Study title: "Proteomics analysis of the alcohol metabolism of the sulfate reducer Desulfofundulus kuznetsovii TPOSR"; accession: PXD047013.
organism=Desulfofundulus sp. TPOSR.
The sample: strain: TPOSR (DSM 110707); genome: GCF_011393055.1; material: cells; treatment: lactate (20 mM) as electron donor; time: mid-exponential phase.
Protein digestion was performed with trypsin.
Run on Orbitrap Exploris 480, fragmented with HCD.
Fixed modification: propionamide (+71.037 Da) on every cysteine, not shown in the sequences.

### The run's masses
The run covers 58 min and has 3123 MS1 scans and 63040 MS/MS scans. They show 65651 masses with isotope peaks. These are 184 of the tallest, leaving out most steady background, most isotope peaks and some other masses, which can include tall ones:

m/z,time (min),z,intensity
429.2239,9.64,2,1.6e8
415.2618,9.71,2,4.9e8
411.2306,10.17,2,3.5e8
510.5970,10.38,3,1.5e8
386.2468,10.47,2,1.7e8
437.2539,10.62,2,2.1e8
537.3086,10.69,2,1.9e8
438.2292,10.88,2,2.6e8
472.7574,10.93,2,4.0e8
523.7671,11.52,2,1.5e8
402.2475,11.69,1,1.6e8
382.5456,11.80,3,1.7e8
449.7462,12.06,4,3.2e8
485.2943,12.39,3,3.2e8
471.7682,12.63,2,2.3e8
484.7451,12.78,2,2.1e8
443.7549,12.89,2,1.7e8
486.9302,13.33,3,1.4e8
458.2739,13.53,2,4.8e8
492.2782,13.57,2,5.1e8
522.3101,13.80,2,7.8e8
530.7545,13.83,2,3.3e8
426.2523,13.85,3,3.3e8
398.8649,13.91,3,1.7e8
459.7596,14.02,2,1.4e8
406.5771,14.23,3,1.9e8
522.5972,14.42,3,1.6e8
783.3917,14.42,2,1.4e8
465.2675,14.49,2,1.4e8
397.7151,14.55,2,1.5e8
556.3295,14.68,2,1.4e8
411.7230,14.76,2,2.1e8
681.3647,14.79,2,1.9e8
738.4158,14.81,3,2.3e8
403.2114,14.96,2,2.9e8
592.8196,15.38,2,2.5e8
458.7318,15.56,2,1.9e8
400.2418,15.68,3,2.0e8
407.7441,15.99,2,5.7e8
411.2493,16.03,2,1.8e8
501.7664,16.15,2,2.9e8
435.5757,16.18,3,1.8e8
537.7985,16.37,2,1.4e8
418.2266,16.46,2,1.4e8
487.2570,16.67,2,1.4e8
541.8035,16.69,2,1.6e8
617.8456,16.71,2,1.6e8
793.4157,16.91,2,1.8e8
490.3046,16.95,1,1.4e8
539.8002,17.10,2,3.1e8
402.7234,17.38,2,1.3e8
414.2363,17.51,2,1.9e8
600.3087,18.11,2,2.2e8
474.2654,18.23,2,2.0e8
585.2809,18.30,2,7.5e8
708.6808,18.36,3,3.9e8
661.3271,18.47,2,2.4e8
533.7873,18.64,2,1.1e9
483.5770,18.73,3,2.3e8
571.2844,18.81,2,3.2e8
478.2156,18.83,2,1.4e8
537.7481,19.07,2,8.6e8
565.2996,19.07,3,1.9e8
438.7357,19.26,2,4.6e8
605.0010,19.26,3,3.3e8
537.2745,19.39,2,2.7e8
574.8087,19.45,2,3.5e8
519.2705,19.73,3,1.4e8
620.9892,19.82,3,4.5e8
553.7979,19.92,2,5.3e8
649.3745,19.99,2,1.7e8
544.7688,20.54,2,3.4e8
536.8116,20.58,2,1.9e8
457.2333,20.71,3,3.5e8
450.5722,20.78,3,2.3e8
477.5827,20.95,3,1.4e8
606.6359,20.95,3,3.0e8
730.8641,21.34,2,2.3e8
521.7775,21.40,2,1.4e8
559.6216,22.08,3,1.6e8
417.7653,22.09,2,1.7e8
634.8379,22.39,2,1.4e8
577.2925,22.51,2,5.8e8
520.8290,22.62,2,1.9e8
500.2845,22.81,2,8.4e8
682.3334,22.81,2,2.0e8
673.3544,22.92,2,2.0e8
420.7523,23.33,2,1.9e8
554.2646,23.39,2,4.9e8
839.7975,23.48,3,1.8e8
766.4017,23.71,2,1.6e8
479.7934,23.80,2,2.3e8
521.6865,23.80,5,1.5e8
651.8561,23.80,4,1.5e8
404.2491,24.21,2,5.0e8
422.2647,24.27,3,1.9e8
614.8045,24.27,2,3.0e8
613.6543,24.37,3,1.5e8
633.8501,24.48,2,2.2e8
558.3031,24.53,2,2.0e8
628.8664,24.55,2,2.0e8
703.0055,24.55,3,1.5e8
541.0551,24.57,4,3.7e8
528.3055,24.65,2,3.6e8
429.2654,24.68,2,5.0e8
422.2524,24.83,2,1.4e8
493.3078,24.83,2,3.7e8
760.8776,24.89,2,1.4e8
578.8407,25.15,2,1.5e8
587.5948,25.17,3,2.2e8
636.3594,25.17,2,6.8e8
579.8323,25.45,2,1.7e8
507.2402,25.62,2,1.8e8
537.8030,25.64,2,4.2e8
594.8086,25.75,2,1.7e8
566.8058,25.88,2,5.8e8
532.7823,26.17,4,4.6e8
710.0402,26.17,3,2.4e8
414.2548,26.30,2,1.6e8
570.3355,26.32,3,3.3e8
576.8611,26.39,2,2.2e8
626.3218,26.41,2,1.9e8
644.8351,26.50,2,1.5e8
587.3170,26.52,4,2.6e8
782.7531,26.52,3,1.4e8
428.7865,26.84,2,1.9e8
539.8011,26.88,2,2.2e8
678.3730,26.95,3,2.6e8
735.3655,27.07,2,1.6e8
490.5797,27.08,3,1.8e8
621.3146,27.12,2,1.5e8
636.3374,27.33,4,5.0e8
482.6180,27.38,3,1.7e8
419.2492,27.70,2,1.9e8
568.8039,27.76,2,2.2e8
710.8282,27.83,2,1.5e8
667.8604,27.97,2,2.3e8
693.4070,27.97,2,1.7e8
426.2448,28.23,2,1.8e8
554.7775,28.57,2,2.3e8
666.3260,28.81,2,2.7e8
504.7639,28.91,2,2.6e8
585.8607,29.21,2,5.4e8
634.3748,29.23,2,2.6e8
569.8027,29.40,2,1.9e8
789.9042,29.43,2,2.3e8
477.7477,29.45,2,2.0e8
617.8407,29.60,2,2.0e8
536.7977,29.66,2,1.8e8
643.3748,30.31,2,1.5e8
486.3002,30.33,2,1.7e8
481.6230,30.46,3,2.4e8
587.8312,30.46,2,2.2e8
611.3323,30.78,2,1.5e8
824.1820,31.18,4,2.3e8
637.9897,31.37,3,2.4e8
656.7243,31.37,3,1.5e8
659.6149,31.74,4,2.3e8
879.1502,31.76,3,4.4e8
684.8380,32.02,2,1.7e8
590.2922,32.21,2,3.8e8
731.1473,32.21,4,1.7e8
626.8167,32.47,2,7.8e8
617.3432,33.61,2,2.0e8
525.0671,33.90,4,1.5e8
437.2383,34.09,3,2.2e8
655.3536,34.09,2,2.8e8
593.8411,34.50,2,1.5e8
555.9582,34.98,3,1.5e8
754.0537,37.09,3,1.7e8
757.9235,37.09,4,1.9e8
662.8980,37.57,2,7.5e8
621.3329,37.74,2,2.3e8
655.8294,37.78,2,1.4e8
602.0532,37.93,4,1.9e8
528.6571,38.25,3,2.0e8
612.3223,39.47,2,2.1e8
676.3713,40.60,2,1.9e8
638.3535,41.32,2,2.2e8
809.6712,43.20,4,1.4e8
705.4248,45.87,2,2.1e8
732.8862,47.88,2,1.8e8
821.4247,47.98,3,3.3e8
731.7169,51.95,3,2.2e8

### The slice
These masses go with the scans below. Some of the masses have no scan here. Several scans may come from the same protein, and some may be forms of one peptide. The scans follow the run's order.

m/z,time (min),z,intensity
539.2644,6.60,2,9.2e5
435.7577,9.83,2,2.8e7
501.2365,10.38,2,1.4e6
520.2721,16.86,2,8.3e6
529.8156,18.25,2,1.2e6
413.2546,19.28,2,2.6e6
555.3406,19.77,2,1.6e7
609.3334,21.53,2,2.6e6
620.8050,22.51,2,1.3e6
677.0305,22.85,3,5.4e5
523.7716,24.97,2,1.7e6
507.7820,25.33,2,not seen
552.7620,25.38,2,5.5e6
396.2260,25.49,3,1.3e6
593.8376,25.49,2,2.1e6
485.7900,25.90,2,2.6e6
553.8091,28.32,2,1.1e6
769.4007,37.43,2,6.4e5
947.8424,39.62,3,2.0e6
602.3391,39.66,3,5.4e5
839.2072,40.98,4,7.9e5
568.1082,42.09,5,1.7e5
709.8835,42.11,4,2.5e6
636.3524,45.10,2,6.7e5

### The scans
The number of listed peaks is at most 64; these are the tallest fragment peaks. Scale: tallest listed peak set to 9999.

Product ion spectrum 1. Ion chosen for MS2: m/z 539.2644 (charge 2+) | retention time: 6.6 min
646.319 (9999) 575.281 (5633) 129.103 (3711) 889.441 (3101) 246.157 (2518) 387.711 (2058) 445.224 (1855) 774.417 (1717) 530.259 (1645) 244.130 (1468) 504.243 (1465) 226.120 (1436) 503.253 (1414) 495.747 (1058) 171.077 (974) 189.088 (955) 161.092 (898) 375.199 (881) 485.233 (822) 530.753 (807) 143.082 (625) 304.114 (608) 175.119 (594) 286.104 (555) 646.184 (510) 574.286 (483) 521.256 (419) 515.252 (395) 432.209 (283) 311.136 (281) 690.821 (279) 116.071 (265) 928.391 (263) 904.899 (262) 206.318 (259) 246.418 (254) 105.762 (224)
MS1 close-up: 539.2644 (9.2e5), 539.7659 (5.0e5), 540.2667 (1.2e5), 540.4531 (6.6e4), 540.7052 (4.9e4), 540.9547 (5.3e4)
Peptide call: STDKAAEEAR
Match probability: 99%
Protein: Uncharacterized protein (SAMN02745219_02005, A0A1M6HG52, Desulfofundulus thermosubterraneus)
Explained peaks: AA internal (143.082), a2 (161.092), b2-H2O (171.077), y1 (175.119), b2 (189.088), DK internal (244.130), y2 (246.157), b3-H2O (286.104), b3 (304.114), y3 (375.199), y7²⁺ (387.711), b4 (432.209), y8²⁺ (445.224), b5-H2O (485.233), y9²⁺ (495.747), b5 (503.253), y4 (504.243), parent-H2O²⁺ (530.259), parent-NH3²⁺ (530.753), b6 (574.286), y5 (575.281), y6 (646.319), y7 (774.417), y8 (889.441)

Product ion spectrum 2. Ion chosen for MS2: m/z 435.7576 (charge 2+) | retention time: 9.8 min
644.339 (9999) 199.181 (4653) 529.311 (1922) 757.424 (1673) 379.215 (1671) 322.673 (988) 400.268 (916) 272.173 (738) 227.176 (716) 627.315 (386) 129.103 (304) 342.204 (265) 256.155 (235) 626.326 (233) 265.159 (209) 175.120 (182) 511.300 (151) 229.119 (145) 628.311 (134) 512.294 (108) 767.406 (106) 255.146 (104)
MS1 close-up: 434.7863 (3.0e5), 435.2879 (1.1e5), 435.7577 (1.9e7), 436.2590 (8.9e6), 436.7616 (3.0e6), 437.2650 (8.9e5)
Peptide call: LIDEKPR
Match probability: 99%
Protein: Methylmalonyl-CoA epimerase (SAMN02745219_00418, A0A1M6BJE1, Desulfofundulus thermosubterraneus)
Explained peaks: y1 (175.120), a2 (199.181), b2 (227.176), ID internal (229.119), y2-NH3 (255.146), y4-H2O²⁺ (256.155), y4²⁺ (265.159), y2 (272.173), y5²⁺ (322.673), b3 (342.204), y6²⁺ (379.215), y3 (400.268), y4-H2O (511.300), y4 (529.311), y5-H2O (626.326), y5-NH3 (627.315), y5 (644.339), y6 (757.424)

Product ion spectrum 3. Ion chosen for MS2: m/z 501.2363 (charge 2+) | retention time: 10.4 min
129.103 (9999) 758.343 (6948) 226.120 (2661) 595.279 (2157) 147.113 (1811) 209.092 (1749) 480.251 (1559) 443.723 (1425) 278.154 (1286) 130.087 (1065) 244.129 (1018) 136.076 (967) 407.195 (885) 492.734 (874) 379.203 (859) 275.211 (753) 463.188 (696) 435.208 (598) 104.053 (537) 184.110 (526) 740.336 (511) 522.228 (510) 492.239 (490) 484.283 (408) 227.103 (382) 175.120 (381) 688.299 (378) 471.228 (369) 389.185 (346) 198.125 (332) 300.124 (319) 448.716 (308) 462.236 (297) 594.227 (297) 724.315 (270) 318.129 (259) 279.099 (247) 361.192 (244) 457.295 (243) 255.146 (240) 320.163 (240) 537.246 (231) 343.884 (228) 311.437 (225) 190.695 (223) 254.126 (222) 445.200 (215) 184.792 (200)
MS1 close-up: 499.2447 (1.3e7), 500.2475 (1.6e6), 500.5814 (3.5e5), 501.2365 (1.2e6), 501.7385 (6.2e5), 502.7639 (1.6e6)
Peptide call: DKYDTTMK
Match probability: 99%
Protein: DUF4351 domain-containing protein (GFC01_04615, A0A6N7IPQ8, Desulfofundulus thermobenzoicus)
Explained peaks: immonium M (104.053), y1-H2O (129.103), y1-NH3 (130.087), immonium Y (136.076), y1 (147.113), b2-H2O (226.120), b2-NH3 (227.103), b2 (244.129), y2 (278.154), YD internal (279.099), DTT internal (318.129), y3-H2O (361.192), y3 (379.203), b3-H2O (389.185), b3 (407.195), y7-NH3²⁺ (435.208), y7²⁺ (443.723), y4-H2O (462.236), y4 (480.251), b4 (522.228), y5 (595.279), b6 (724.315), y6-H2O (740.336), y6 (758.343)

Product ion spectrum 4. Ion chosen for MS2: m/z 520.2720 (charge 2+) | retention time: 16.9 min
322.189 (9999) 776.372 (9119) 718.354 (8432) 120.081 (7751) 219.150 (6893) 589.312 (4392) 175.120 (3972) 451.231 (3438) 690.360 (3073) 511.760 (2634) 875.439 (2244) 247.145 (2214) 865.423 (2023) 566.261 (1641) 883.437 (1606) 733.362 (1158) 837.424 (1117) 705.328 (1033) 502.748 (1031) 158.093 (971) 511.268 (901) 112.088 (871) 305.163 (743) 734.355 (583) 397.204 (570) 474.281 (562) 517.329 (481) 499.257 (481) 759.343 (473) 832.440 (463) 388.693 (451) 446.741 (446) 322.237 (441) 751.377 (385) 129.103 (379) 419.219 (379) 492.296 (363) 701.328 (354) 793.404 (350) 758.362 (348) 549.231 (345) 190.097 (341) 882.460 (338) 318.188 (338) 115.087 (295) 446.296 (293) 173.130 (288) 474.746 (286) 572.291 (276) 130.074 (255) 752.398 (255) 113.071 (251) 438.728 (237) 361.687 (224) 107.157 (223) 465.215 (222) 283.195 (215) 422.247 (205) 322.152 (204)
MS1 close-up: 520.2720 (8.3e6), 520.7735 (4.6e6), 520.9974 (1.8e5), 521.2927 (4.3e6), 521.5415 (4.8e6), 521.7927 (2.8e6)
Peptide call: FVARDEFR
Match probability: 99%
Protein: Uncharacterized protein (SAMN02745219_02005, A0A1M6HG52, Desulfofundulus thermosubterraneus)
Explained peaks: immonium R-NH3 (112.088), immonium F (120.081), y1-NH3 (158.093), y1 (175.120), a2 (219.150), b2 (247.145), y2-NH3 (305.163), y2 (322.189), y5²⁺ (361.687), y6-NH3²⁺ (388.693), y6²⁺ (397.204), y7²⁺ (446.741), y3 (451.231), b4 (474.281), parent-H2O²⁺ (511.268), parent-NH3²⁺ (511.760), y4-NH3 (549.231), y4 (566.261), b5-NH3 (572.291), b5 (589.312), a6 (690.360), b6-NH3 (701.328), y5-NH3 (705.328), b6 (718.354), y6-NH3 (776.372), y6 (793.404), a7 (837.424), b7 (865.423), y7-NH3 (875.439)

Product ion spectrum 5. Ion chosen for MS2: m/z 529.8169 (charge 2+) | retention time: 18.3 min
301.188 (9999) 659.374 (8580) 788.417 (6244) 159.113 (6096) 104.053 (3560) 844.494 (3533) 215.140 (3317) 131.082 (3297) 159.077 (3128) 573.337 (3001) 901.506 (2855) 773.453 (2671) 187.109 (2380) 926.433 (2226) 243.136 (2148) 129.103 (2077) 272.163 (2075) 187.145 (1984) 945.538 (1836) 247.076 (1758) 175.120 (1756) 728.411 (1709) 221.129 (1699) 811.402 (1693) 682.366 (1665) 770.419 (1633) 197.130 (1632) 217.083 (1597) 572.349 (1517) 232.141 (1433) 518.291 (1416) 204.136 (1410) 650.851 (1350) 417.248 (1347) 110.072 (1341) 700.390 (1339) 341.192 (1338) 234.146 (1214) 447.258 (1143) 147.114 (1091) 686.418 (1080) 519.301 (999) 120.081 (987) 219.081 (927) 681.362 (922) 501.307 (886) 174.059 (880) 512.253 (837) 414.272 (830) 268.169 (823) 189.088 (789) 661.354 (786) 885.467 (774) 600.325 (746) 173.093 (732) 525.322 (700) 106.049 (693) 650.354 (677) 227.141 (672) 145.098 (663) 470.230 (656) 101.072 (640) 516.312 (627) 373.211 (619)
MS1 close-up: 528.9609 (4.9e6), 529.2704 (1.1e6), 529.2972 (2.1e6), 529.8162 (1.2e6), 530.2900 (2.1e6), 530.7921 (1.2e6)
Peptide call: ITASLGVAQAK
Match probability: 99%
Protein: Diguanylate cyclase (GGDEF) domain-containing protein (SAMN02745219_01302, A0A1M6EW85, Desulfofundulus thermosubterraneus)
Explained peaks: immonium Q (101.072), y1-H2O (129.103), y1 (147.114), a2 (187.145), b2-H2O (197.130), b2 (215.140), b3-H2O (268.169), b4 (373.211), y4 (417.248), y5 (516.312), y6 (573.337), y7 (686.418), y8 (773.453), y9 (844.494), y10 (945.538)
Likely also present: SALESASLPGK [z=2] - b2 (159.077), y2 (204.136), b3 (272.163), y3 (301.188), y4 (414.272), y5 (501.307), y7 (659.374), y8 (788.417), y9 (901.506)

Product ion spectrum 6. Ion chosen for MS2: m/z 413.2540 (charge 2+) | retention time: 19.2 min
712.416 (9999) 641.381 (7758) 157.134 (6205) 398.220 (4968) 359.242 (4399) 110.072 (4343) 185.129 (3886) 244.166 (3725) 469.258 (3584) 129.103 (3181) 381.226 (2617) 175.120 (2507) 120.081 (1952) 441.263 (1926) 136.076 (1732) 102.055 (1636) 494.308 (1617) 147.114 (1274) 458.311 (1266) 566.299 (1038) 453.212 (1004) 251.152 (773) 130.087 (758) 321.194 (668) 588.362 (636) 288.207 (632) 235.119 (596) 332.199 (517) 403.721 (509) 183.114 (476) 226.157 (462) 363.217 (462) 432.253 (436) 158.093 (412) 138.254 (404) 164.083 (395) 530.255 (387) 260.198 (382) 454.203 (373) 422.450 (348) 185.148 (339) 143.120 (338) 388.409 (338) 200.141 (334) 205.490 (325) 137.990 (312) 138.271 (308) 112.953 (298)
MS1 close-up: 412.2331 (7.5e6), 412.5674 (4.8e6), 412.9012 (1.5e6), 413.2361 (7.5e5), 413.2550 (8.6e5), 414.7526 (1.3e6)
Peptide call: IAFLHPK
Match probability: 99%
Protein: Methylmalonyl-CoA epimerase (SAMN02745219_00418, A0A1M6BJE1, Desulfofundulus thermosubterraneus)
Explained peaks: immonium H (110.072), immonium F (120.081), y1-H2O (129.103), y1-NH3 (130.087), y1 (147.114), a2 (157.134), b2 (185.129), y2-H2O (226.157), HP internal (235.119), y2 (244.166), LH internal (251.152), y5²⁺ (321.194), b3 (332.199), y3-H2O (363.217), y3 (381.226), FLH internal (398.220), AFLH internal (469.258), y4 (494.308), y5 (641.381), y6 (712.416)

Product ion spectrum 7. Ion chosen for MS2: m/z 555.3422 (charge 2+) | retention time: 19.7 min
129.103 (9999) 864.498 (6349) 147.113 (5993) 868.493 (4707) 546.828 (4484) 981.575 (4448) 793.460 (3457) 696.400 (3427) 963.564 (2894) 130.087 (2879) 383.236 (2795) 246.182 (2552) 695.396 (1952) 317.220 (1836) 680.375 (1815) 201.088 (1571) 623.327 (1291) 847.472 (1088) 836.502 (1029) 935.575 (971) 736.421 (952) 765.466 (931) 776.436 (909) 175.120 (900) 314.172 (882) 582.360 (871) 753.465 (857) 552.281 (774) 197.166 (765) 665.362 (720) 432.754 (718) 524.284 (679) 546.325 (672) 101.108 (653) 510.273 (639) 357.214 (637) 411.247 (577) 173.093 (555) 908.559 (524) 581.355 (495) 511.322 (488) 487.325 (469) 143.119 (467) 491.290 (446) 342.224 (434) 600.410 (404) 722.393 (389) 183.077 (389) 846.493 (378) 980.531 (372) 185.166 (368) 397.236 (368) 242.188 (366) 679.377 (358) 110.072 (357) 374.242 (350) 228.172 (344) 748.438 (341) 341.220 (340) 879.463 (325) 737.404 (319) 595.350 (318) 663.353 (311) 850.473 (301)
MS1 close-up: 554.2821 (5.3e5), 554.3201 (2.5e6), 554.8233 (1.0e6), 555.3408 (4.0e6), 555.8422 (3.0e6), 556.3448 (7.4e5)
Peptide call: KIDH[Oxidation]IGIAVK
Match probability: 90%
Protein: Methylmalonyl-CoA epimerase (SAMN02745219_00418, A0A1M6BJE1, Desulfofundulus thermosubterraneus)
Explained peaks: a1 (101.108), immonium H (110.072), y1-H2O (129.103), y1-NH3 (130.087), y1 (147.113), y2-H2O (228.172), b2 (242.188), y2 (246.182), y3 (317.220), GIAV internal (341.220), b3 (357.214), b7²⁺ (397.236), b8²⁺ (432.754), y5 (487.325), y9²⁺ (491.290), b4 (510.273), parent-NH3²⁺ (546.828), y6 (600.410), b6-NH3 (663.353), b6 (680.375), y7 (753.465), a7 (765.466), b7-NH3 (776.436), b7 (793.460), a8 (836.502), b8-H2O (846.493), b8-NH3 (847.472), b8 (864.498), y8 (868.493), a9 (935.575), b9 (963.564), y9 (981.575)

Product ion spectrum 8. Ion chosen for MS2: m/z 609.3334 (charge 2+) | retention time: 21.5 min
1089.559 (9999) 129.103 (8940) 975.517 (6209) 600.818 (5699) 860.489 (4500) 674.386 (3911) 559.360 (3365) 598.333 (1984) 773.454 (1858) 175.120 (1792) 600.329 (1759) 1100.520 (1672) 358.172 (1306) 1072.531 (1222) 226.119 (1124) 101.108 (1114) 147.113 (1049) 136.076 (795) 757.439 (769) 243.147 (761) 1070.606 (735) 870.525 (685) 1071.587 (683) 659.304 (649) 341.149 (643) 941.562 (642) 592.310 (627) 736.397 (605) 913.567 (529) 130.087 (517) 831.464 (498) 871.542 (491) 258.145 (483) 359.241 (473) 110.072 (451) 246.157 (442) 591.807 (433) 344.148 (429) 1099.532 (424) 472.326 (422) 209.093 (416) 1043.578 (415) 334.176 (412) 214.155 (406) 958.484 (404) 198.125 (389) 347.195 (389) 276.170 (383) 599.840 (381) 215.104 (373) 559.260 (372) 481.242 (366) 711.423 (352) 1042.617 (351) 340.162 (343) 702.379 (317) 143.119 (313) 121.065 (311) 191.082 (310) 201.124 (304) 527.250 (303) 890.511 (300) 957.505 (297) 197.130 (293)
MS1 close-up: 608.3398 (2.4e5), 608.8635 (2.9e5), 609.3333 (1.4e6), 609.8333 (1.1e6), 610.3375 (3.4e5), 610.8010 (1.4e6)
Peptide call: KNDSVDSLLAR
Match probability: 99%
Protein: Diguanylate cyclase (GGDEF) domain-containing protein (SAMN02745219_01302, A0A1M6EW85, Desulfofundulus thermosubterraneus)
Explained peaks: a1 (101.108), y1 (175.120), SL internal (201.124), VD internal (215.104), b2-NH3 (226.119), b2 (243.147), y2 (246.157), b3-H2O (340.162), b3-NH3 (341.149), b3 (358.172), y3 (359.241), y4 (472.326), b5-NH3 (527.250), y5 (559.360), parent-H2O²⁺ (600.329), parent-NH3²⁺ (600.818), b6 (659.304), y6 (674.386), y7 (773.454), y8 (860.489), y9-H2O (957.505), y9-NH3 (958.484), y9 (975.517), y10-NH3 (1072.531), y10 (1089.559)

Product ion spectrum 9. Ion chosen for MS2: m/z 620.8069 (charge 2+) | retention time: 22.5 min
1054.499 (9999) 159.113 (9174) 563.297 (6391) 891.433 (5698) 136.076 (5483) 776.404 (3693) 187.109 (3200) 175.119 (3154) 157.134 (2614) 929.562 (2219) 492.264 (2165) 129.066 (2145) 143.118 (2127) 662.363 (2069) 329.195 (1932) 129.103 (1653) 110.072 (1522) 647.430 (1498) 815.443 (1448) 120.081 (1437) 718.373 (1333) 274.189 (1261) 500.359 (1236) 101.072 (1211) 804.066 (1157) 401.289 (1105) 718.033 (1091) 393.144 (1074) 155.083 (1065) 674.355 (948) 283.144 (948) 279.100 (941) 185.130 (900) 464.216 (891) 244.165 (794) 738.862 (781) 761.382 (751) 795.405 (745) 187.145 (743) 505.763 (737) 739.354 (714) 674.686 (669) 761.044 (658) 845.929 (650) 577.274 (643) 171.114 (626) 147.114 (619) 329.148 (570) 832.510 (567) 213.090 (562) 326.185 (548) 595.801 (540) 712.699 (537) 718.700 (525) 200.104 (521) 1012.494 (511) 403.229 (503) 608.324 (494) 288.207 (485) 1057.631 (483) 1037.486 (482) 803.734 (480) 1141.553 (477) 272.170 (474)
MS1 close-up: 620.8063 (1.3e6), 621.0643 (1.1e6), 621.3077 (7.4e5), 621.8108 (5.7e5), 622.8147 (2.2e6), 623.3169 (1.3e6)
Peptide call: SVYDNVAYGPR
Match probability: 99%
Protein: Phosphate ABC transporter ATP-binding protein, PhoT family (SAMN02745219_00662, A0A1M6CFW5, Desulfofundulus thermosubterraneus)
Explained peaks: immonium Y (136.076), VA-CO internal (143.118), GP internal (155.083), a2 (159.113), VA internal (171.114), y1 (175.119), b2 (187.109), y2 (272.170), YD internal (279.100), DNV internal (329.148), y3 (329.195), YDN internal (393.144), y5 (563.297), y6 (662.363), y7 (776.404), y8 (891.433), y9 (1054.499)

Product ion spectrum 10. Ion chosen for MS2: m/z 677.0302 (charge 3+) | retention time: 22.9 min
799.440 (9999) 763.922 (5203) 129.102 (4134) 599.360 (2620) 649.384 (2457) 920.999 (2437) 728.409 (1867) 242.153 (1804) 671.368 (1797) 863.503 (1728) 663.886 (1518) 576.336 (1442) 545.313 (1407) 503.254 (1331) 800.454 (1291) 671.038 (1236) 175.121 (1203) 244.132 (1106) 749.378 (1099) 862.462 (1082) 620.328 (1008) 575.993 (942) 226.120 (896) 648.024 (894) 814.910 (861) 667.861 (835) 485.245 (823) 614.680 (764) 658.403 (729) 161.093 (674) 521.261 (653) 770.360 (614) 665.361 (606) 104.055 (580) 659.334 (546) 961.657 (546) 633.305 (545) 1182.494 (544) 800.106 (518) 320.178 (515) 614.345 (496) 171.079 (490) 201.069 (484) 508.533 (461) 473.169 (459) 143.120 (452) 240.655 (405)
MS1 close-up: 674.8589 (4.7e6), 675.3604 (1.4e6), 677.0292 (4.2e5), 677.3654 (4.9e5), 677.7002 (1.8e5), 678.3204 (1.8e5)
Against scan 1, this peptide measures about 951.55 Da heavier. Shared peaks include that scan's b5 and y1. Shifted by that mass, divided by the ion's charge: that scan's y7²⁺ to 863.503 (y15²⁺ here), y8²⁺ to 920.999 (y16²⁺ here).
Peptide call: STDKAAEEAREQQLALLR
Match probability: 90%
Protein: Uncharacterized protein (SAMN02745219_02005, A0A1M6HG52, Desulfofundulus thermosubterraneus)
Explained peaks: a2 (161.093), b2-H2O (171.079), y1 (175.121), QL internal (242.153), DK internal (244.132), b5-H2O (485.245), b5 (503.254), b10-H2O²⁺ (521.261), y10²⁺ (599.360), y16³⁺ (614.345), y16³⁺ 13C (614.680), y17³⁺ (648.024), y11²⁺ (663.886), parent-H2O³⁺ (671.038), parent-NH3³⁺ (671.368), y12²⁺ (728.409), y13²⁺ (763.922), y14²⁺ (799.440), b15²⁺ (814.910), y15²⁺ (863.503), y16²⁺ (920.999)

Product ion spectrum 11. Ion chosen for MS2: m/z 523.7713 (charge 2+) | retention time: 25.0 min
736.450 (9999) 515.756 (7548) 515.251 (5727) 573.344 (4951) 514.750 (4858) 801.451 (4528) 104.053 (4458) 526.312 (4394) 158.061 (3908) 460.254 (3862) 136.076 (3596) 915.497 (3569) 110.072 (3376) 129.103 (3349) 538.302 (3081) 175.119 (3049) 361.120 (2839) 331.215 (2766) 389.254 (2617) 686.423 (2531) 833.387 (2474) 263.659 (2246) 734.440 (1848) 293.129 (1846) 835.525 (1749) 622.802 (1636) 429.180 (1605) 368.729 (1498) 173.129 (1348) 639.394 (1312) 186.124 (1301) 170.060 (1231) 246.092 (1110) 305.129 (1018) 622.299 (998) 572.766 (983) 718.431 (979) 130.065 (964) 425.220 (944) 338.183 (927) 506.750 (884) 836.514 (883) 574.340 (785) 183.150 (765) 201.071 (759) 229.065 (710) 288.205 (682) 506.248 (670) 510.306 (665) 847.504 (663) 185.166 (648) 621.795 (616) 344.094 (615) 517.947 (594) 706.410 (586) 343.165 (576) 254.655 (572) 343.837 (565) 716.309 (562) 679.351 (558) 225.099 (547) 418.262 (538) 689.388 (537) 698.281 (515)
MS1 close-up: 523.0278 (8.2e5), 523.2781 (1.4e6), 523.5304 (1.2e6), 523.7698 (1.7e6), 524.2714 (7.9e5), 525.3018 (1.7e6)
Peptide call: MNDLIEGVR
Match probability: 99%
Protein: Phosphate ABC transporter ATP-binding protein, PhoT family (SAMN02745219_00662, A0A1M6CFW5, Desulfofundulus thermosubterraneus)
Explained peaks: immonium M (104.053), y1 (175.119), b2-NH3 (229.065), b2 (246.092), y3 (331.215), NDL internal (343.165), b3-NH3 (344.094), b3 (361.120), y4 (460.254), y5 (573.344), y6 (686.423), y7 (801.451), y8 (915.497)

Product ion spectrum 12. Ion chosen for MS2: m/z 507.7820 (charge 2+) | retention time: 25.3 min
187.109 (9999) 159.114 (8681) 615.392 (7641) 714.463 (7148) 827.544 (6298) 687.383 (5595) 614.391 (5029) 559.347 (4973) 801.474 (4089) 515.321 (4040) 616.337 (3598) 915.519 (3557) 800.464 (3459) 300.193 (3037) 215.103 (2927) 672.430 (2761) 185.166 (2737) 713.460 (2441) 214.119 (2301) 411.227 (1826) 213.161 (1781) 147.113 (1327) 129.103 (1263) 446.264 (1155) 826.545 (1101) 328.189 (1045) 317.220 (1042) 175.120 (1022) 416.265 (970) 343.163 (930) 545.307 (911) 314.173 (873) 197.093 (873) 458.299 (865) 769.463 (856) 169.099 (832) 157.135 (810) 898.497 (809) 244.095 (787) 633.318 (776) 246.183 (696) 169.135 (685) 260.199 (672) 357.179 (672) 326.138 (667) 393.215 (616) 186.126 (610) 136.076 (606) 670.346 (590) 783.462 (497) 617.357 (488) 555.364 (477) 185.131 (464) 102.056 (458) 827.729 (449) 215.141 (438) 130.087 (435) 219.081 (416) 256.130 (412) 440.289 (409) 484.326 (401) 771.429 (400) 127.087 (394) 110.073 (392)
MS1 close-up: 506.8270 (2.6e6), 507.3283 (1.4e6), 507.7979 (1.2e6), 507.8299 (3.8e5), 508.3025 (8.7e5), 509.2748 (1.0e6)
Peptide call: DVLAAELQR
Match probability: 80%
Protein: Diguanylate cyclase (GGDEF) domain-containing protein (SAMN02745219_01302, A0A1M6EW85, Desulfofundulus thermosubterraneus), if the peptide is right
Explained peaks: immonium E (102.056), y1 (175.120), a2 (187.109), b2-H2O (197.093), b2 (215.103), a3 (300.193), AEL internal (314.173), b3 (328.189), y3 (416.265), y4 (545.307), y6 (687.383), y7 (800.464)
Likely also present: SVIVVGPTLK [z=2] - y1 (147.113), y2 (260.199), y4 (458.299), y5 (515.321), y6 (614.391), y7 (713.460), y8 (826.545)

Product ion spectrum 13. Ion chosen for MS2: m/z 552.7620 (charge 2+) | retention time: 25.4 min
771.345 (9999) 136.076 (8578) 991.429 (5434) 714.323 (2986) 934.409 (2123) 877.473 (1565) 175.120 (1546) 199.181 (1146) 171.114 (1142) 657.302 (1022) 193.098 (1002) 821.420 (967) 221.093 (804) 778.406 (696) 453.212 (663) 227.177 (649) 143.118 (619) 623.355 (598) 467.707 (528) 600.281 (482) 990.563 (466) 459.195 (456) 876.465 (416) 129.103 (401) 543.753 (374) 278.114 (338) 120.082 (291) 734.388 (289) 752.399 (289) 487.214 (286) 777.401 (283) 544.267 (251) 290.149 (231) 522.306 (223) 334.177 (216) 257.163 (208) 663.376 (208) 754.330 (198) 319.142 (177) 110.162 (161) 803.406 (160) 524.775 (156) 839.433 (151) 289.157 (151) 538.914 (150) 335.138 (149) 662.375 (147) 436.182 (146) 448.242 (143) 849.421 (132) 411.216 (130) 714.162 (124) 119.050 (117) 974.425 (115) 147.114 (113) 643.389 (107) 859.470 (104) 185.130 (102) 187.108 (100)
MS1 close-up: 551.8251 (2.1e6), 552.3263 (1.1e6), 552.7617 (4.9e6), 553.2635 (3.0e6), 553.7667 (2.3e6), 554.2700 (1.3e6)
Peptide call: LGYGGGFYDR
Match probability: 99%
Protein: 5-formyltetrahydrofolate cyclo-ligase (GFC01_00095, A0A6N7IL53, Desulfofundulus thermobenzoicus)
Explained peaks: immonium F (120.082), immonium Y (136.076), a2 (143.118), b2 (171.114), y1 (175.120), GY-CO internal (193.098), GY internal (221.093), GYG internal (278.114), y2 (290.149), GGGF internal (319.142), b3 (334.177), GYGG internal (335.138), y3-NH3 (436.182), y3 (453.212), y8-NH3²⁺ (459.195), y8²⁺ (467.707), y9-H2O²⁺ (487.214), parent-H2O²⁺ (543.753), y4 (600.281), y5 (657.302), y6 (714.323), y7 (771.345), y8 (934.409), y9 (991.429)
Likely also present: ILVDTLTAEK [z=2] - y1 (147.114), b2 (227.177), y4 (448.242), y6 (662.375), y7 (777.401), y8 (876.465)

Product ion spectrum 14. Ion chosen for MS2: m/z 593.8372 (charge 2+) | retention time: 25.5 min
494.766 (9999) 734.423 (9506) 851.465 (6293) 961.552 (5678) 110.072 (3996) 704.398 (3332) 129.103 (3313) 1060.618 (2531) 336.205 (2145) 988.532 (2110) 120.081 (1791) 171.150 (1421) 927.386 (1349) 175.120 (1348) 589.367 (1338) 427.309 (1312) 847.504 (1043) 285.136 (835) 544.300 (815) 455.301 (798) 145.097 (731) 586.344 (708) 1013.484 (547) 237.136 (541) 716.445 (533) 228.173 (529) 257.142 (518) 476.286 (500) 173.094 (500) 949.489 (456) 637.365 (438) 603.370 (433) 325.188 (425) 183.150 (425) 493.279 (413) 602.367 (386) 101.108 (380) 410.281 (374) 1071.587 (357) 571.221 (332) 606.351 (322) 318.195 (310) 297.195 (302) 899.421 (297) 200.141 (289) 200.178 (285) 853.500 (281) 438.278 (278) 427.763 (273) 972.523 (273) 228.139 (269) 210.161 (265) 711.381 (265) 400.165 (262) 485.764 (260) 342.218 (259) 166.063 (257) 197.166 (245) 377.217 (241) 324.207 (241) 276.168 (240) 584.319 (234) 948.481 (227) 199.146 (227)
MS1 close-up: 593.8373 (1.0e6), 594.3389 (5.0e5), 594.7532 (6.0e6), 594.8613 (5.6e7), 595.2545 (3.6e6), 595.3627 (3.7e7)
Peptide call: VVHFDLVTTR
Match probability: 99%
Protein: Ppx/GppA phosphatase (SAMN02745219_01042, A0A1M6DY34, Desulfofundulus thermosubterraneus)
Explained peaks: immonium H (110.072), immonium F (120.081), a2 (171.150), y1 (175.120), b2 (199.146), VH internal (237.136), HF-CO internal (257.142), y2 (276.168), HF internal (285.136), b3-H2O (318.195), b3 (336.205), y3 (377.217), HFD internal (400.165), y4 (476.286), y8-H2O²⁺ (485.764), y8²⁺ (494.766), y9²⁺ (544.300), y5 (589.367), y6 (704.398), b6 (711.381), y7 (851.465), y8 (988.532)

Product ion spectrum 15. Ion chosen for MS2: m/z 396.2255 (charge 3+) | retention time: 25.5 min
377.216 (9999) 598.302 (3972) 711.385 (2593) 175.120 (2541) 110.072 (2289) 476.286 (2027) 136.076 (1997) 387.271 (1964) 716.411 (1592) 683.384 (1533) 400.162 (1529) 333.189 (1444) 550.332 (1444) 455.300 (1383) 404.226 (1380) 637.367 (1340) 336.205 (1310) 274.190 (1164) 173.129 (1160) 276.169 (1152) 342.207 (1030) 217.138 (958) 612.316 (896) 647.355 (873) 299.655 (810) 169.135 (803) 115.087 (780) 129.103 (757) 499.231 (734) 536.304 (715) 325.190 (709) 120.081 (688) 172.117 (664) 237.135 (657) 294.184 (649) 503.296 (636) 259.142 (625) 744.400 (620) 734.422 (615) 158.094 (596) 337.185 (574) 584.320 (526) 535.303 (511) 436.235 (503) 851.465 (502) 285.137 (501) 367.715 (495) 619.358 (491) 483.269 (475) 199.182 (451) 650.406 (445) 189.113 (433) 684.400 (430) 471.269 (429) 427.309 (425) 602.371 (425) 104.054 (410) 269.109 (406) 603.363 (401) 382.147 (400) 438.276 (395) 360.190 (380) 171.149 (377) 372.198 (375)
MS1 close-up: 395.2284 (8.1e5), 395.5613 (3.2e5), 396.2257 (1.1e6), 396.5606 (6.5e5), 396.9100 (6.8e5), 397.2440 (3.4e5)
Same neutral mass as scan 14, in a different charge state and at about the same time. The peaks in common include scan 14's b3, b6, y1, y2, y3, y4 and y7.
Peptide call: VVHFDLVTTR
Match probability: 99%
Protein: Ppx/GppA phosphatase (SAMN02745219_01042, A0A1M6DY34, Desulfofundulus thermosubterraneus)
Explained peaks: immonium H (110.072), immonium F (120.081), y1-NH3 (158.094), a2 (171.149), y1 (175.120), y3²⁺ (189.113), VH internal (237.135), y2-NH3 (259.142), y2 (276.169), HF internal (285.137), b5²⁺ (299.655), b3 (336.205), y3-NH3 (360.190), y3 (377.216), HFD internal (400.162), y4 (476.286), b4 (483.269), VHFD internal (499.231), y9-H2O²⁺ (535.303), b5 (598.302), b6 (711.385), y7 (851.465)
Likely also present: KVNIPSYLVR [z=3] - y2 (274.190), y3 (387.271), b4 (455.300), y5 (637.367), y6 (734.422)

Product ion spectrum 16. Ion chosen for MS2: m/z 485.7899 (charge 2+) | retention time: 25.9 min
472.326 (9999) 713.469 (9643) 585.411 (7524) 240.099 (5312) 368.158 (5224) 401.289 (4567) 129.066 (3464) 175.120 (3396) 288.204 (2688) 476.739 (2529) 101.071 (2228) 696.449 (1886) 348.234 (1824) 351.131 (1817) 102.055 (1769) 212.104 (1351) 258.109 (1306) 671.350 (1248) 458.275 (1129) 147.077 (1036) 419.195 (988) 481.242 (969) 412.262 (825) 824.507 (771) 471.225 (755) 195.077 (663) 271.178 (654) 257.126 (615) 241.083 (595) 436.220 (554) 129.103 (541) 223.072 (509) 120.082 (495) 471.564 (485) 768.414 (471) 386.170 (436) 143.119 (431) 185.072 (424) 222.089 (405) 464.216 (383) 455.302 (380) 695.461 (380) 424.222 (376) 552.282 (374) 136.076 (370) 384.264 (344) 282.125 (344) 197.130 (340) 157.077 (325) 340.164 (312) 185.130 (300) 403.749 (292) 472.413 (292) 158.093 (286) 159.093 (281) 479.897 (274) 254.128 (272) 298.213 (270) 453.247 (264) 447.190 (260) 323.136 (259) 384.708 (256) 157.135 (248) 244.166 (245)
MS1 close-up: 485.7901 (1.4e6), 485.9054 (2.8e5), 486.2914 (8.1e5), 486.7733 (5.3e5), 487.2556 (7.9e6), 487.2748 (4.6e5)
Peptide call: EQQLALLR
Match probability: 99%
Protein: Uncharacterized protein (SAMN02745219_02005, A0A1M6HG52, Desulfofundulus thermosubterraneus)
Explained peaks: immonium Q (101.071), a1 (102.055), LA-CO internal (157.135), y1-NH3 (158.093), y1 (175.120), LA internal (185.130), b2-H2O (240.099), b2-NH3 (241.083), QQ internal (257.126), b2 (258.109), y2-NH3 (271.178), y2 (288.204), LAL internal (298.213), b3-H2O (368.158), y3-NH3 (384.264), b3 (386.170), y3 (401.289), y4-NH3 (455.302), y4 (472.326), b4-H2O (481.242), b5-H2O (552.282), y5 (585.411), y6-NH3 (696.449), y6 (713.469), y7-NH3 (824.507)

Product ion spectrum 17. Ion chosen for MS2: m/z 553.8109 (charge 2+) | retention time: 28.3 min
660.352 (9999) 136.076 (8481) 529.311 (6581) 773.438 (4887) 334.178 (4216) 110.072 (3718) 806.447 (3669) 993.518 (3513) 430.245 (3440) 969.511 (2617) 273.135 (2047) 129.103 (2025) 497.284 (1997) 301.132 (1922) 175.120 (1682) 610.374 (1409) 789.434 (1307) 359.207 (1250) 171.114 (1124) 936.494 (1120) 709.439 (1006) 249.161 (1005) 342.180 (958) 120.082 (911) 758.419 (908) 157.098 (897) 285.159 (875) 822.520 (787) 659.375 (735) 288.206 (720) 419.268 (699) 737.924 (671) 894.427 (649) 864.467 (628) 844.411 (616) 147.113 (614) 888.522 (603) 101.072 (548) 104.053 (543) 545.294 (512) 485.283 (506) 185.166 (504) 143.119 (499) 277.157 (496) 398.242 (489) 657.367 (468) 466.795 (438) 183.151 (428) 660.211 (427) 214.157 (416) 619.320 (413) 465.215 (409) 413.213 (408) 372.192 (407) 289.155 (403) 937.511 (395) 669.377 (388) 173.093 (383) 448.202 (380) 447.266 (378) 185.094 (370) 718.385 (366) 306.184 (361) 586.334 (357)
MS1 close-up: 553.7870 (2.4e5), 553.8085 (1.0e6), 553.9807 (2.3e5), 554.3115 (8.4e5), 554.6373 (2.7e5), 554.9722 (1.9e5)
Peptide call: IGYLMVAPSR
Match probability: 90%
Protein: Diguanylate cyclase (GGDEF) domain-containing protein (SAMN02745219_01302, A0A1M6EW85, Desulfofundulus thermosubterraneus)
Explained peaks: immonium M (104.053), immonium Y (136.076), a2 (143.119), PS-CO internal (157.098), b2 (171.114), y1 (175.120), PS internal (185.094), YL-CO internal (249.161), YL internal (277.157), a3 (306.184), b3 (334.178), y3-NH3 (342.180), y3 (359.207), y4-NH3 (413.213), a4 (419.268), y4 (430.245), b4 (447.266), GYLM internal (465.215), y5 (529.311), parent-NH3²⁺ (545.294), y6 (660.352), y7 (773.438), y8 (936.494), y9 (993.518)

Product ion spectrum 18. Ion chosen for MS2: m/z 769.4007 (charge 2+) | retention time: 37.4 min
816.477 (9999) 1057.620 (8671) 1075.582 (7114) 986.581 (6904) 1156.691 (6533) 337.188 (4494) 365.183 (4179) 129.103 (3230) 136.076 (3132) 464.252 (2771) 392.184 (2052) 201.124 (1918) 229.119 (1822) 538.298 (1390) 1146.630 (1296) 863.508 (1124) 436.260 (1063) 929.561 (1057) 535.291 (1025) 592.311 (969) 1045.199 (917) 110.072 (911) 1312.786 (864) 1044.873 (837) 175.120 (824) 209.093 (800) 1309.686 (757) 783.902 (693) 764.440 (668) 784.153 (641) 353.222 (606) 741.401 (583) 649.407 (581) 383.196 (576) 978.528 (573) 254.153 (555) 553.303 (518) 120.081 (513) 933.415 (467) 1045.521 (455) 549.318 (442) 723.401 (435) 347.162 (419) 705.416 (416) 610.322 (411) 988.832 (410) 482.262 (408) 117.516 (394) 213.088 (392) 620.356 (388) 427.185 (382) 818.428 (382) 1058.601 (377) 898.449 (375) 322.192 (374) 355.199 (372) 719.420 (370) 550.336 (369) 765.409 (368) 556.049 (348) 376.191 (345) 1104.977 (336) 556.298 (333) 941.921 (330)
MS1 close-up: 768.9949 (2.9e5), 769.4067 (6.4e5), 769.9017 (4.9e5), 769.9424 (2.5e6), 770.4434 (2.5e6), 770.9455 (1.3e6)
Peptide call: DIYAPDVDVVYLR
Match probability: 99%
Protein: Phosphate ABC transporter ATP-binding protein, PhoT family (SAMN02745219_00662, A0A1M6CFW5, Desulfofundulus thermosubterraneus)
Explained peaks: immonium Y (136.076), y1 (175.120), a2 (201.124), b2 (229.119), APDV internal (383.196), b3 (392.184), PDVD internal (427.185), y9²⁺ (538.298), y4 (550.336), y5 (649.407), y6 (764.440), y7 (863.508), y8 (978.528), y9 (1075.582), y10 (1146.630), y11 (1309.686)

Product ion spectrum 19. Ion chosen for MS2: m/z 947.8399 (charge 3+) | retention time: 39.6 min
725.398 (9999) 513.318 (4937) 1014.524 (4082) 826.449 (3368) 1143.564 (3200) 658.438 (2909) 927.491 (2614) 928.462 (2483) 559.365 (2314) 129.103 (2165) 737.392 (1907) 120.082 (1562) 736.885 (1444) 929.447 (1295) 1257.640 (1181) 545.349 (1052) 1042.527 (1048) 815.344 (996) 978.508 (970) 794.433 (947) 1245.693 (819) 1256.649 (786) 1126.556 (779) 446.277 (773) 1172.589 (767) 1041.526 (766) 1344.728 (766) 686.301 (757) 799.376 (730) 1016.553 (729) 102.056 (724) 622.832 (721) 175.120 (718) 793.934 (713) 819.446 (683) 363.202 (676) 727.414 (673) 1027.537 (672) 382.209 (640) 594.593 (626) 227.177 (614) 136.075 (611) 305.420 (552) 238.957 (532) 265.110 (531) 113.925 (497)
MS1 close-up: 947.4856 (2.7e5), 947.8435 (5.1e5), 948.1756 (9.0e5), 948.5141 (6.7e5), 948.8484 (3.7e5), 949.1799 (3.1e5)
Peptide call: VKVAFLPTGDSEVELLESTTPDGPIAR
Match probability: 90%
Protein: Methylmalonyl-CoA epimerase (SAMN02745219_00418, A0A1M6BJE1, Desulfofundulus thermosubterraneus)
Explained peaks: immonium E (102.056), immonium F (120.082), y1 (175.120), LL internal (227.177), y7²⁺ (363.202), KVAF internal (446.277), y5 (513.318), b5 (545.349), b12²⁺ (622.832), b6 (658.438), y7 (725.398), b14²⁺ (736.885), b14²⁺ 13C (737.392), y8 (826.449), y9 (927.491), y10 (1014.524), y11-NH3 (1126.556), y11 (1143.564), y12 (1256.649)

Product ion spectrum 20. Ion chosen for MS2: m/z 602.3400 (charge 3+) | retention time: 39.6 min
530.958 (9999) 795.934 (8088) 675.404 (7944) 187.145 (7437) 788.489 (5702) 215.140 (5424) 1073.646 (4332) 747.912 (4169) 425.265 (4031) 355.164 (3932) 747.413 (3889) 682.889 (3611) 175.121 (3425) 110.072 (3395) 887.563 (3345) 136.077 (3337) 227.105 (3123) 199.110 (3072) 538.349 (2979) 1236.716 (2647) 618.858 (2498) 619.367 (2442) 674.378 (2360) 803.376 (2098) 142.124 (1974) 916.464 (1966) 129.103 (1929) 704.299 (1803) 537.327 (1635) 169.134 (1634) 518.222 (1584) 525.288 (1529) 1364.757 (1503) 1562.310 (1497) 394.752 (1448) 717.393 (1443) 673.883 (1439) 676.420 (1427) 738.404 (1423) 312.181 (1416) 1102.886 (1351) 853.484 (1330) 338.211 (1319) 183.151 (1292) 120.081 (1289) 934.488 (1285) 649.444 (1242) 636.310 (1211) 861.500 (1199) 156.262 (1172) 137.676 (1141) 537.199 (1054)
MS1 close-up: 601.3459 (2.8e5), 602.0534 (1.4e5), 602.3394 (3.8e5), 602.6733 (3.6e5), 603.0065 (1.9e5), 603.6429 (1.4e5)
Peptide call: ITPEQYWVLHILHR
Match probability: 90%
Protein: MarR family transcriptional regulator (GFC01_06465, A0A6N7IQP4, Desulfofundulus thermobenzoicus)
Explained peaks: immonium H (110.072), immonium Y (136.077), y1 (175.121), a2 (187.145), TP internal (199.110), b2 (215.140), PE internal (227.105), y2 (312.181), y5²⁺ (338.211), PEQ internal (355.164), y6²⁺ (394.752), y3 (425.265), y12³⁺ (530.958), y8²⁺ (537.327), y4 (538.349), y9²⁺ (618.858), y10-NH3²⁺ (674.378), y5 (675.404), y10²⁺ (682.889), b12-H2O²⁺ (738.404), b12²⁺ (747.413), b12²⁺ 13C (747.912), y6 (788.489), y12²⁺ (795.934), PEQYWV internal (803.376), y7 (887.563), y8 (1073.646), y9 (1236.716), y10 (1364.757)

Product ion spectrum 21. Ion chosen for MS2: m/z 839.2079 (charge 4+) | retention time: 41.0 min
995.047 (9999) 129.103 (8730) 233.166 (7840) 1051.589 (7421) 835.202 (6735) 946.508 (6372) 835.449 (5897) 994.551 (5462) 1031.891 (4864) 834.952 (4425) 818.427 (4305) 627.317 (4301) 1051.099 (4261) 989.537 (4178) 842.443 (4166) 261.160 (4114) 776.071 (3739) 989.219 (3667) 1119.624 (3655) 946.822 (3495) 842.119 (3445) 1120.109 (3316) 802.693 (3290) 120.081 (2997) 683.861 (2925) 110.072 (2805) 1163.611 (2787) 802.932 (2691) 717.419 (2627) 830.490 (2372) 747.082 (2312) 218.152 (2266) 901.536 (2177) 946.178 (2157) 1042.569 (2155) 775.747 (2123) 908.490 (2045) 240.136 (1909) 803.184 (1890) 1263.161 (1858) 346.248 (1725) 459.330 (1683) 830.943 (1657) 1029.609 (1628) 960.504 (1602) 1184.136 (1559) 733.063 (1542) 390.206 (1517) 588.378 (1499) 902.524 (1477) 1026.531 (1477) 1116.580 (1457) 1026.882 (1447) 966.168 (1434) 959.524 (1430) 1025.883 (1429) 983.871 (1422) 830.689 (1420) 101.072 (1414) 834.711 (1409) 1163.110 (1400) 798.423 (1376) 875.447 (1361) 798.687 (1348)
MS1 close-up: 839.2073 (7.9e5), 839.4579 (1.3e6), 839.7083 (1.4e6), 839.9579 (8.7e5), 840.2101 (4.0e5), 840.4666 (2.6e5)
Peptide call: FIEKNGEGIQHIAFRVENLEQALEELKAK
Match probability: 99%
Protein: Methylmalonyl-CoA epimerase (SAMN02745219_00418, A0A1M6BJE1, Desulfofundulus thermosubterraneus)
Explained peaks: immonium Q (101.072), immonium H (110.072), immonium F (120.081), y1-H2O (129.103), y2 (218.152), a2 (233.166), b2 (261.160), y3 (346.248), b3 (390.206), y4 (459.330), y5 (588.378), b11²⁺ (627.317), b12²⁺ (683.861), y6 (717.419), b20³⁺ (775.747), y14-H2O²⁺ (798.423), b21³⁺ (818.427), y7 (830.490), parent-H2O⁴⁺ (834.711), parent-NH3⁴⁺ (834.952), parent-NH3⁴⁺ 13C (835.202), parent-NH3⁴⁺ 13C2 (835.449), b22³⁺ (842.119), b8 (875.447), y8 (901.536), y25³⁺ (946.178), y25³⁺ 13C (946.508), y17²⁺ (994.551), y17²⁺ 13C (995.047), y9 (1029.609), y27³⁺ (1031.891), y18-NH3²⁺ (1042.569), y18²⁺ (1051.099), b10 (1116.580), y19²⁺ (1119.624), b20²⁺ (1163.110), b20²⁺ 13C (1163.611)

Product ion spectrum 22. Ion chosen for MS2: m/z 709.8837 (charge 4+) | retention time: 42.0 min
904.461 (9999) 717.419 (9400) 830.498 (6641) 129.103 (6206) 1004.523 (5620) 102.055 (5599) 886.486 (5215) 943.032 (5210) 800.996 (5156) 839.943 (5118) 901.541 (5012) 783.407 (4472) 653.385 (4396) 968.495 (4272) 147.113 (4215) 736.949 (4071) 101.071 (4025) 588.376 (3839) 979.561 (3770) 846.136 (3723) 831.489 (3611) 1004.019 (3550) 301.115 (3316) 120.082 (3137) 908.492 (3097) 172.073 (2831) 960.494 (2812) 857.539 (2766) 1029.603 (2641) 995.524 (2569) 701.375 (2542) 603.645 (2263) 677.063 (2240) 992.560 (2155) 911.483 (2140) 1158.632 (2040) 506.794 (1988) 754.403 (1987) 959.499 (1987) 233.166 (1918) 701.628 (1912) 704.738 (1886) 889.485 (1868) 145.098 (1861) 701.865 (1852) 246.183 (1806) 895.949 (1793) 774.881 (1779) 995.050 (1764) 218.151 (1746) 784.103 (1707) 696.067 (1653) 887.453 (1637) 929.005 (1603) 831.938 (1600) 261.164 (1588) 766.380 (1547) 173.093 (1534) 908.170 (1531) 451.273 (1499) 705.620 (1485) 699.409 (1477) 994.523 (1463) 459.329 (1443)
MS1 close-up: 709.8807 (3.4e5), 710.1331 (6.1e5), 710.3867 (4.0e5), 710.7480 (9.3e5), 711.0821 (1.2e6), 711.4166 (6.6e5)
Against scan 21, the neutral mass is about 517.30 Da lighter. Recurring here: scan 21's y2, y4, y5, y6, y7, y8 and y9. Shifted by that mass, divided by the ion's charge: scan 21's b20²⁺ to 904.461 (b16²⁺ here).
Peptide call: NGEGIQHIAFRVENLEQALEELKAK
Match probability: 99%
Protein: Methylmalonyl-CoA epimerase (SAMN02745219_00418, A0A1M6BJE1, Desulfofundulus thermosubterraneus)
Explained peaks: immonium Q (101.071), immonium E (102.055), immonium F (120.082), y1-H2O (129.103), y1 (147.113), b2 (172.073), y2 (218.151), b3 (301.115), y8²⁺ (451.273), y4 (459.329), y9-NH3²⁺ (506.794), y5 (588.376), y6-H2O (699.409), parent-NH3⁴⁺ (705.620), y6 (717.419), b14-NH3²⁺ (774.881), b14²⁺ (783.407), y7 (830.498), b15²⁺ (839.943), y22³⁺ (846.136), b16-NH3²⁺ (895.949), y8 (901.541), b16²⁺ (904.461), y24³⁺ (908.170), b17-H2O²⁺ (959.499), b17²⁺ (968.495), b18²⁺ (1004.019), b18²⁺ 13C (1004.523), y9 (1029.603), y10 (1158.632)

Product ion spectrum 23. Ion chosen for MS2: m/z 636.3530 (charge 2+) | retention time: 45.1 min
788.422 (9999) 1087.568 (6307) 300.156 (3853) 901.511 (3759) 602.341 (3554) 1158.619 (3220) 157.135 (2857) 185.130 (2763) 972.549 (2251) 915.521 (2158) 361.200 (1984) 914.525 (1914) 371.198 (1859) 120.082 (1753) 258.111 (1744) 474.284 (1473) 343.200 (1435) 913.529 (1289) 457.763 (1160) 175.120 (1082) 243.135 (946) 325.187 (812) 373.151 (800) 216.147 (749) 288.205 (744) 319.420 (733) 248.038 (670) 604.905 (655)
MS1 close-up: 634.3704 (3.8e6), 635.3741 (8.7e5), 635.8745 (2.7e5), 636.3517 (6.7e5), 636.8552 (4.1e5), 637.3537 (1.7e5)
Peptide call: IADALWQIWR
Match probability: 99%
Protein: MarR family transcriptional regulator (GFC01_06465, A0A6N7IQP4, Desulfofundulus thermobenzoicus)
Explained peaks: a2 (157.135), y1 (175.120), b2 (185.130), ADA internal (258.111), b3 (300.156), a4 (343.200), y2 (361.200), b4 (371.198), y3 (474.284), y4 (602.341), y5 (788.422), y6 (901.511), y7 (972.549), y8 (1087.568), y9 (1158.619)

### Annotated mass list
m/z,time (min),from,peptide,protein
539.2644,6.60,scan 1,STDKAAEEAR,Uncharacterized protein (A0A1M6HG52)
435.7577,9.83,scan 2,LIDEKPR,Methylmalonyl-CoA epimerase (A0A1M6BJE1)
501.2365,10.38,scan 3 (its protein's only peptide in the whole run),DKYDTTMK,DUF4351 domain-containing protein (A0A6N7IPQ8) (rests on one peptide)
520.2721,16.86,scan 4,FVARDEFR,Uncharacterized protein (A0A1M6HG52)
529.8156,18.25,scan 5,ITASLGVAQAK,Diguanylate cyclase (GGDEF) domain-containing protein (A0A1M6EW85)
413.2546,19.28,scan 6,IAFLHPK,Methylmalonyl-CoA epimerase (A0A1M6BJE1)
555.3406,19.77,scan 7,KIDH[Oxidation]IGIAVK,Methylmalonyl-CoA epimerase (A0A1M6BJE1)
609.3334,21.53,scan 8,KNDSVDSLLAR,Diguanylate cyclase (GGDEF) domain-containing protein (A0A1M6EW85)
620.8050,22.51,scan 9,SVYDNVAYGPR,"Phosphate ABC transporter ATP-binding protein, PhoT family (A0A1M6CFW5)"
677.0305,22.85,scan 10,STDKAAEEAREQQLALLR,Uncharacterized protein (A0A1M6HG52)
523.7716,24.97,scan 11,MNDLIEGVR,"Phosphate ABC transporter ATP-binding protein, PhoT family (A0A1M6CFW5)"
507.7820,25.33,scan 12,DVLAAELQR (uncertain),"Diguanylate cyclase (GGDEF) domain-containing protein (A0A1M6EW85), if the peptide is right"
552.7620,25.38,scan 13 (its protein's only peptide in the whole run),LGYGGGFYDR,5-formyltetrahydrofolate cyclo-ligase (A0A6N7IL53) (rests on one peptide)
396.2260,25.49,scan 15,VVHFDLVTTR,Ppx/GppA phosphatase (A0A1M6DY34)
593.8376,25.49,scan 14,VVHFDLVTTR,Ppx/GppA phosphatase (A0A1M6DY34)
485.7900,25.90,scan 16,EQQLALLR,Uncharacterized protein (A0A1M6HG52)
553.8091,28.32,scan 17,IGYLMVAPSR,Diguanylate cyclase (GGDEF) domain-containing protein (A0A1M6EW85)
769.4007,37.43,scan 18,DIYAPDVDVVYLR,"Phosphate ABC transporter ATP-binding protein, PhoT family (A0A1M6CFW5)"
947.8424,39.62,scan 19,VKVAFLPTGDSEVELLESTTPDGPIAR,Methylmalonyl-CoA epimerase (A0A1M6BJE1)
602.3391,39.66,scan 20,ITPEQYWVLHILHR,MarR family transcriptional regulator (A0A6N7IQP4)
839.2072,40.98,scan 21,FIEKNGEGIQHIAFRVENLEQALEELKAK,Methylmalonyl-CoA epimerase (A0A1M6BJE1)
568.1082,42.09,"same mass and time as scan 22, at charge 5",NGEGIQHIAFRVENLEQALEELKAK,Methylmalonyl-CoA epimerase (A0A1M6BJE1)
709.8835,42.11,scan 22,NGEGIQHIAFRVENLEQALEELKAK,Methylmalonyl-CoA epimerase (A0A1M6BJE1)
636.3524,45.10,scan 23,IADALWQIWR,MarR family transcriptional regulator (A0A6N7IQP4)

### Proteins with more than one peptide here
- Scans 1, 4, 10 and 16: 4 peptides of Uncharacterized protein (SAMN02745219_02005, A0A1M6HG52, Desulfofundulus thermosubterraneus). These scans cover residues 31-48 and 98-105 of its 147 residues.
- Scans 2, 6, 7, 19, 21 and 22: 6 peptides of Methylmalonyl-CoA epimerase (SAMN02745219_00418, A0A1M6BJE1, Desulfofundulus thermosubterraneus). These scans cover residues 6-15, 43-98, 102-108 and 116-122 of its 136 residues.
- Scans 5, 8 and 17: 3 peptides of Diguanylate cyclase (GGDEF) domain-containing protein (SAMN02745219_01302, A0A1M6EW85, Desulfofundulus thermosubterraneus). These scans cover residues 100-109 and 429-450 of its 471 residues. Scan 12 may belong here too.
- Scans 9, 11 and 18: 3 peptides of Phosphate ABC transporter ATP-binding protein, PhoT family (SAMN02745219_00662, A0A1M6CFW5, Desulfofundulus thermosubterraneus). These scans cover residues 55-63, 74-86 and 102-112 of its 253 residues.
- Scans 20 and 23: 2 peptides of MarR family transcriptional regulator (GFC01_06465, A0A6N7IQP4, Desulfofundulus thermobenzoicus). These scans cover residues 23-32 and 46-59 of its 154 residues.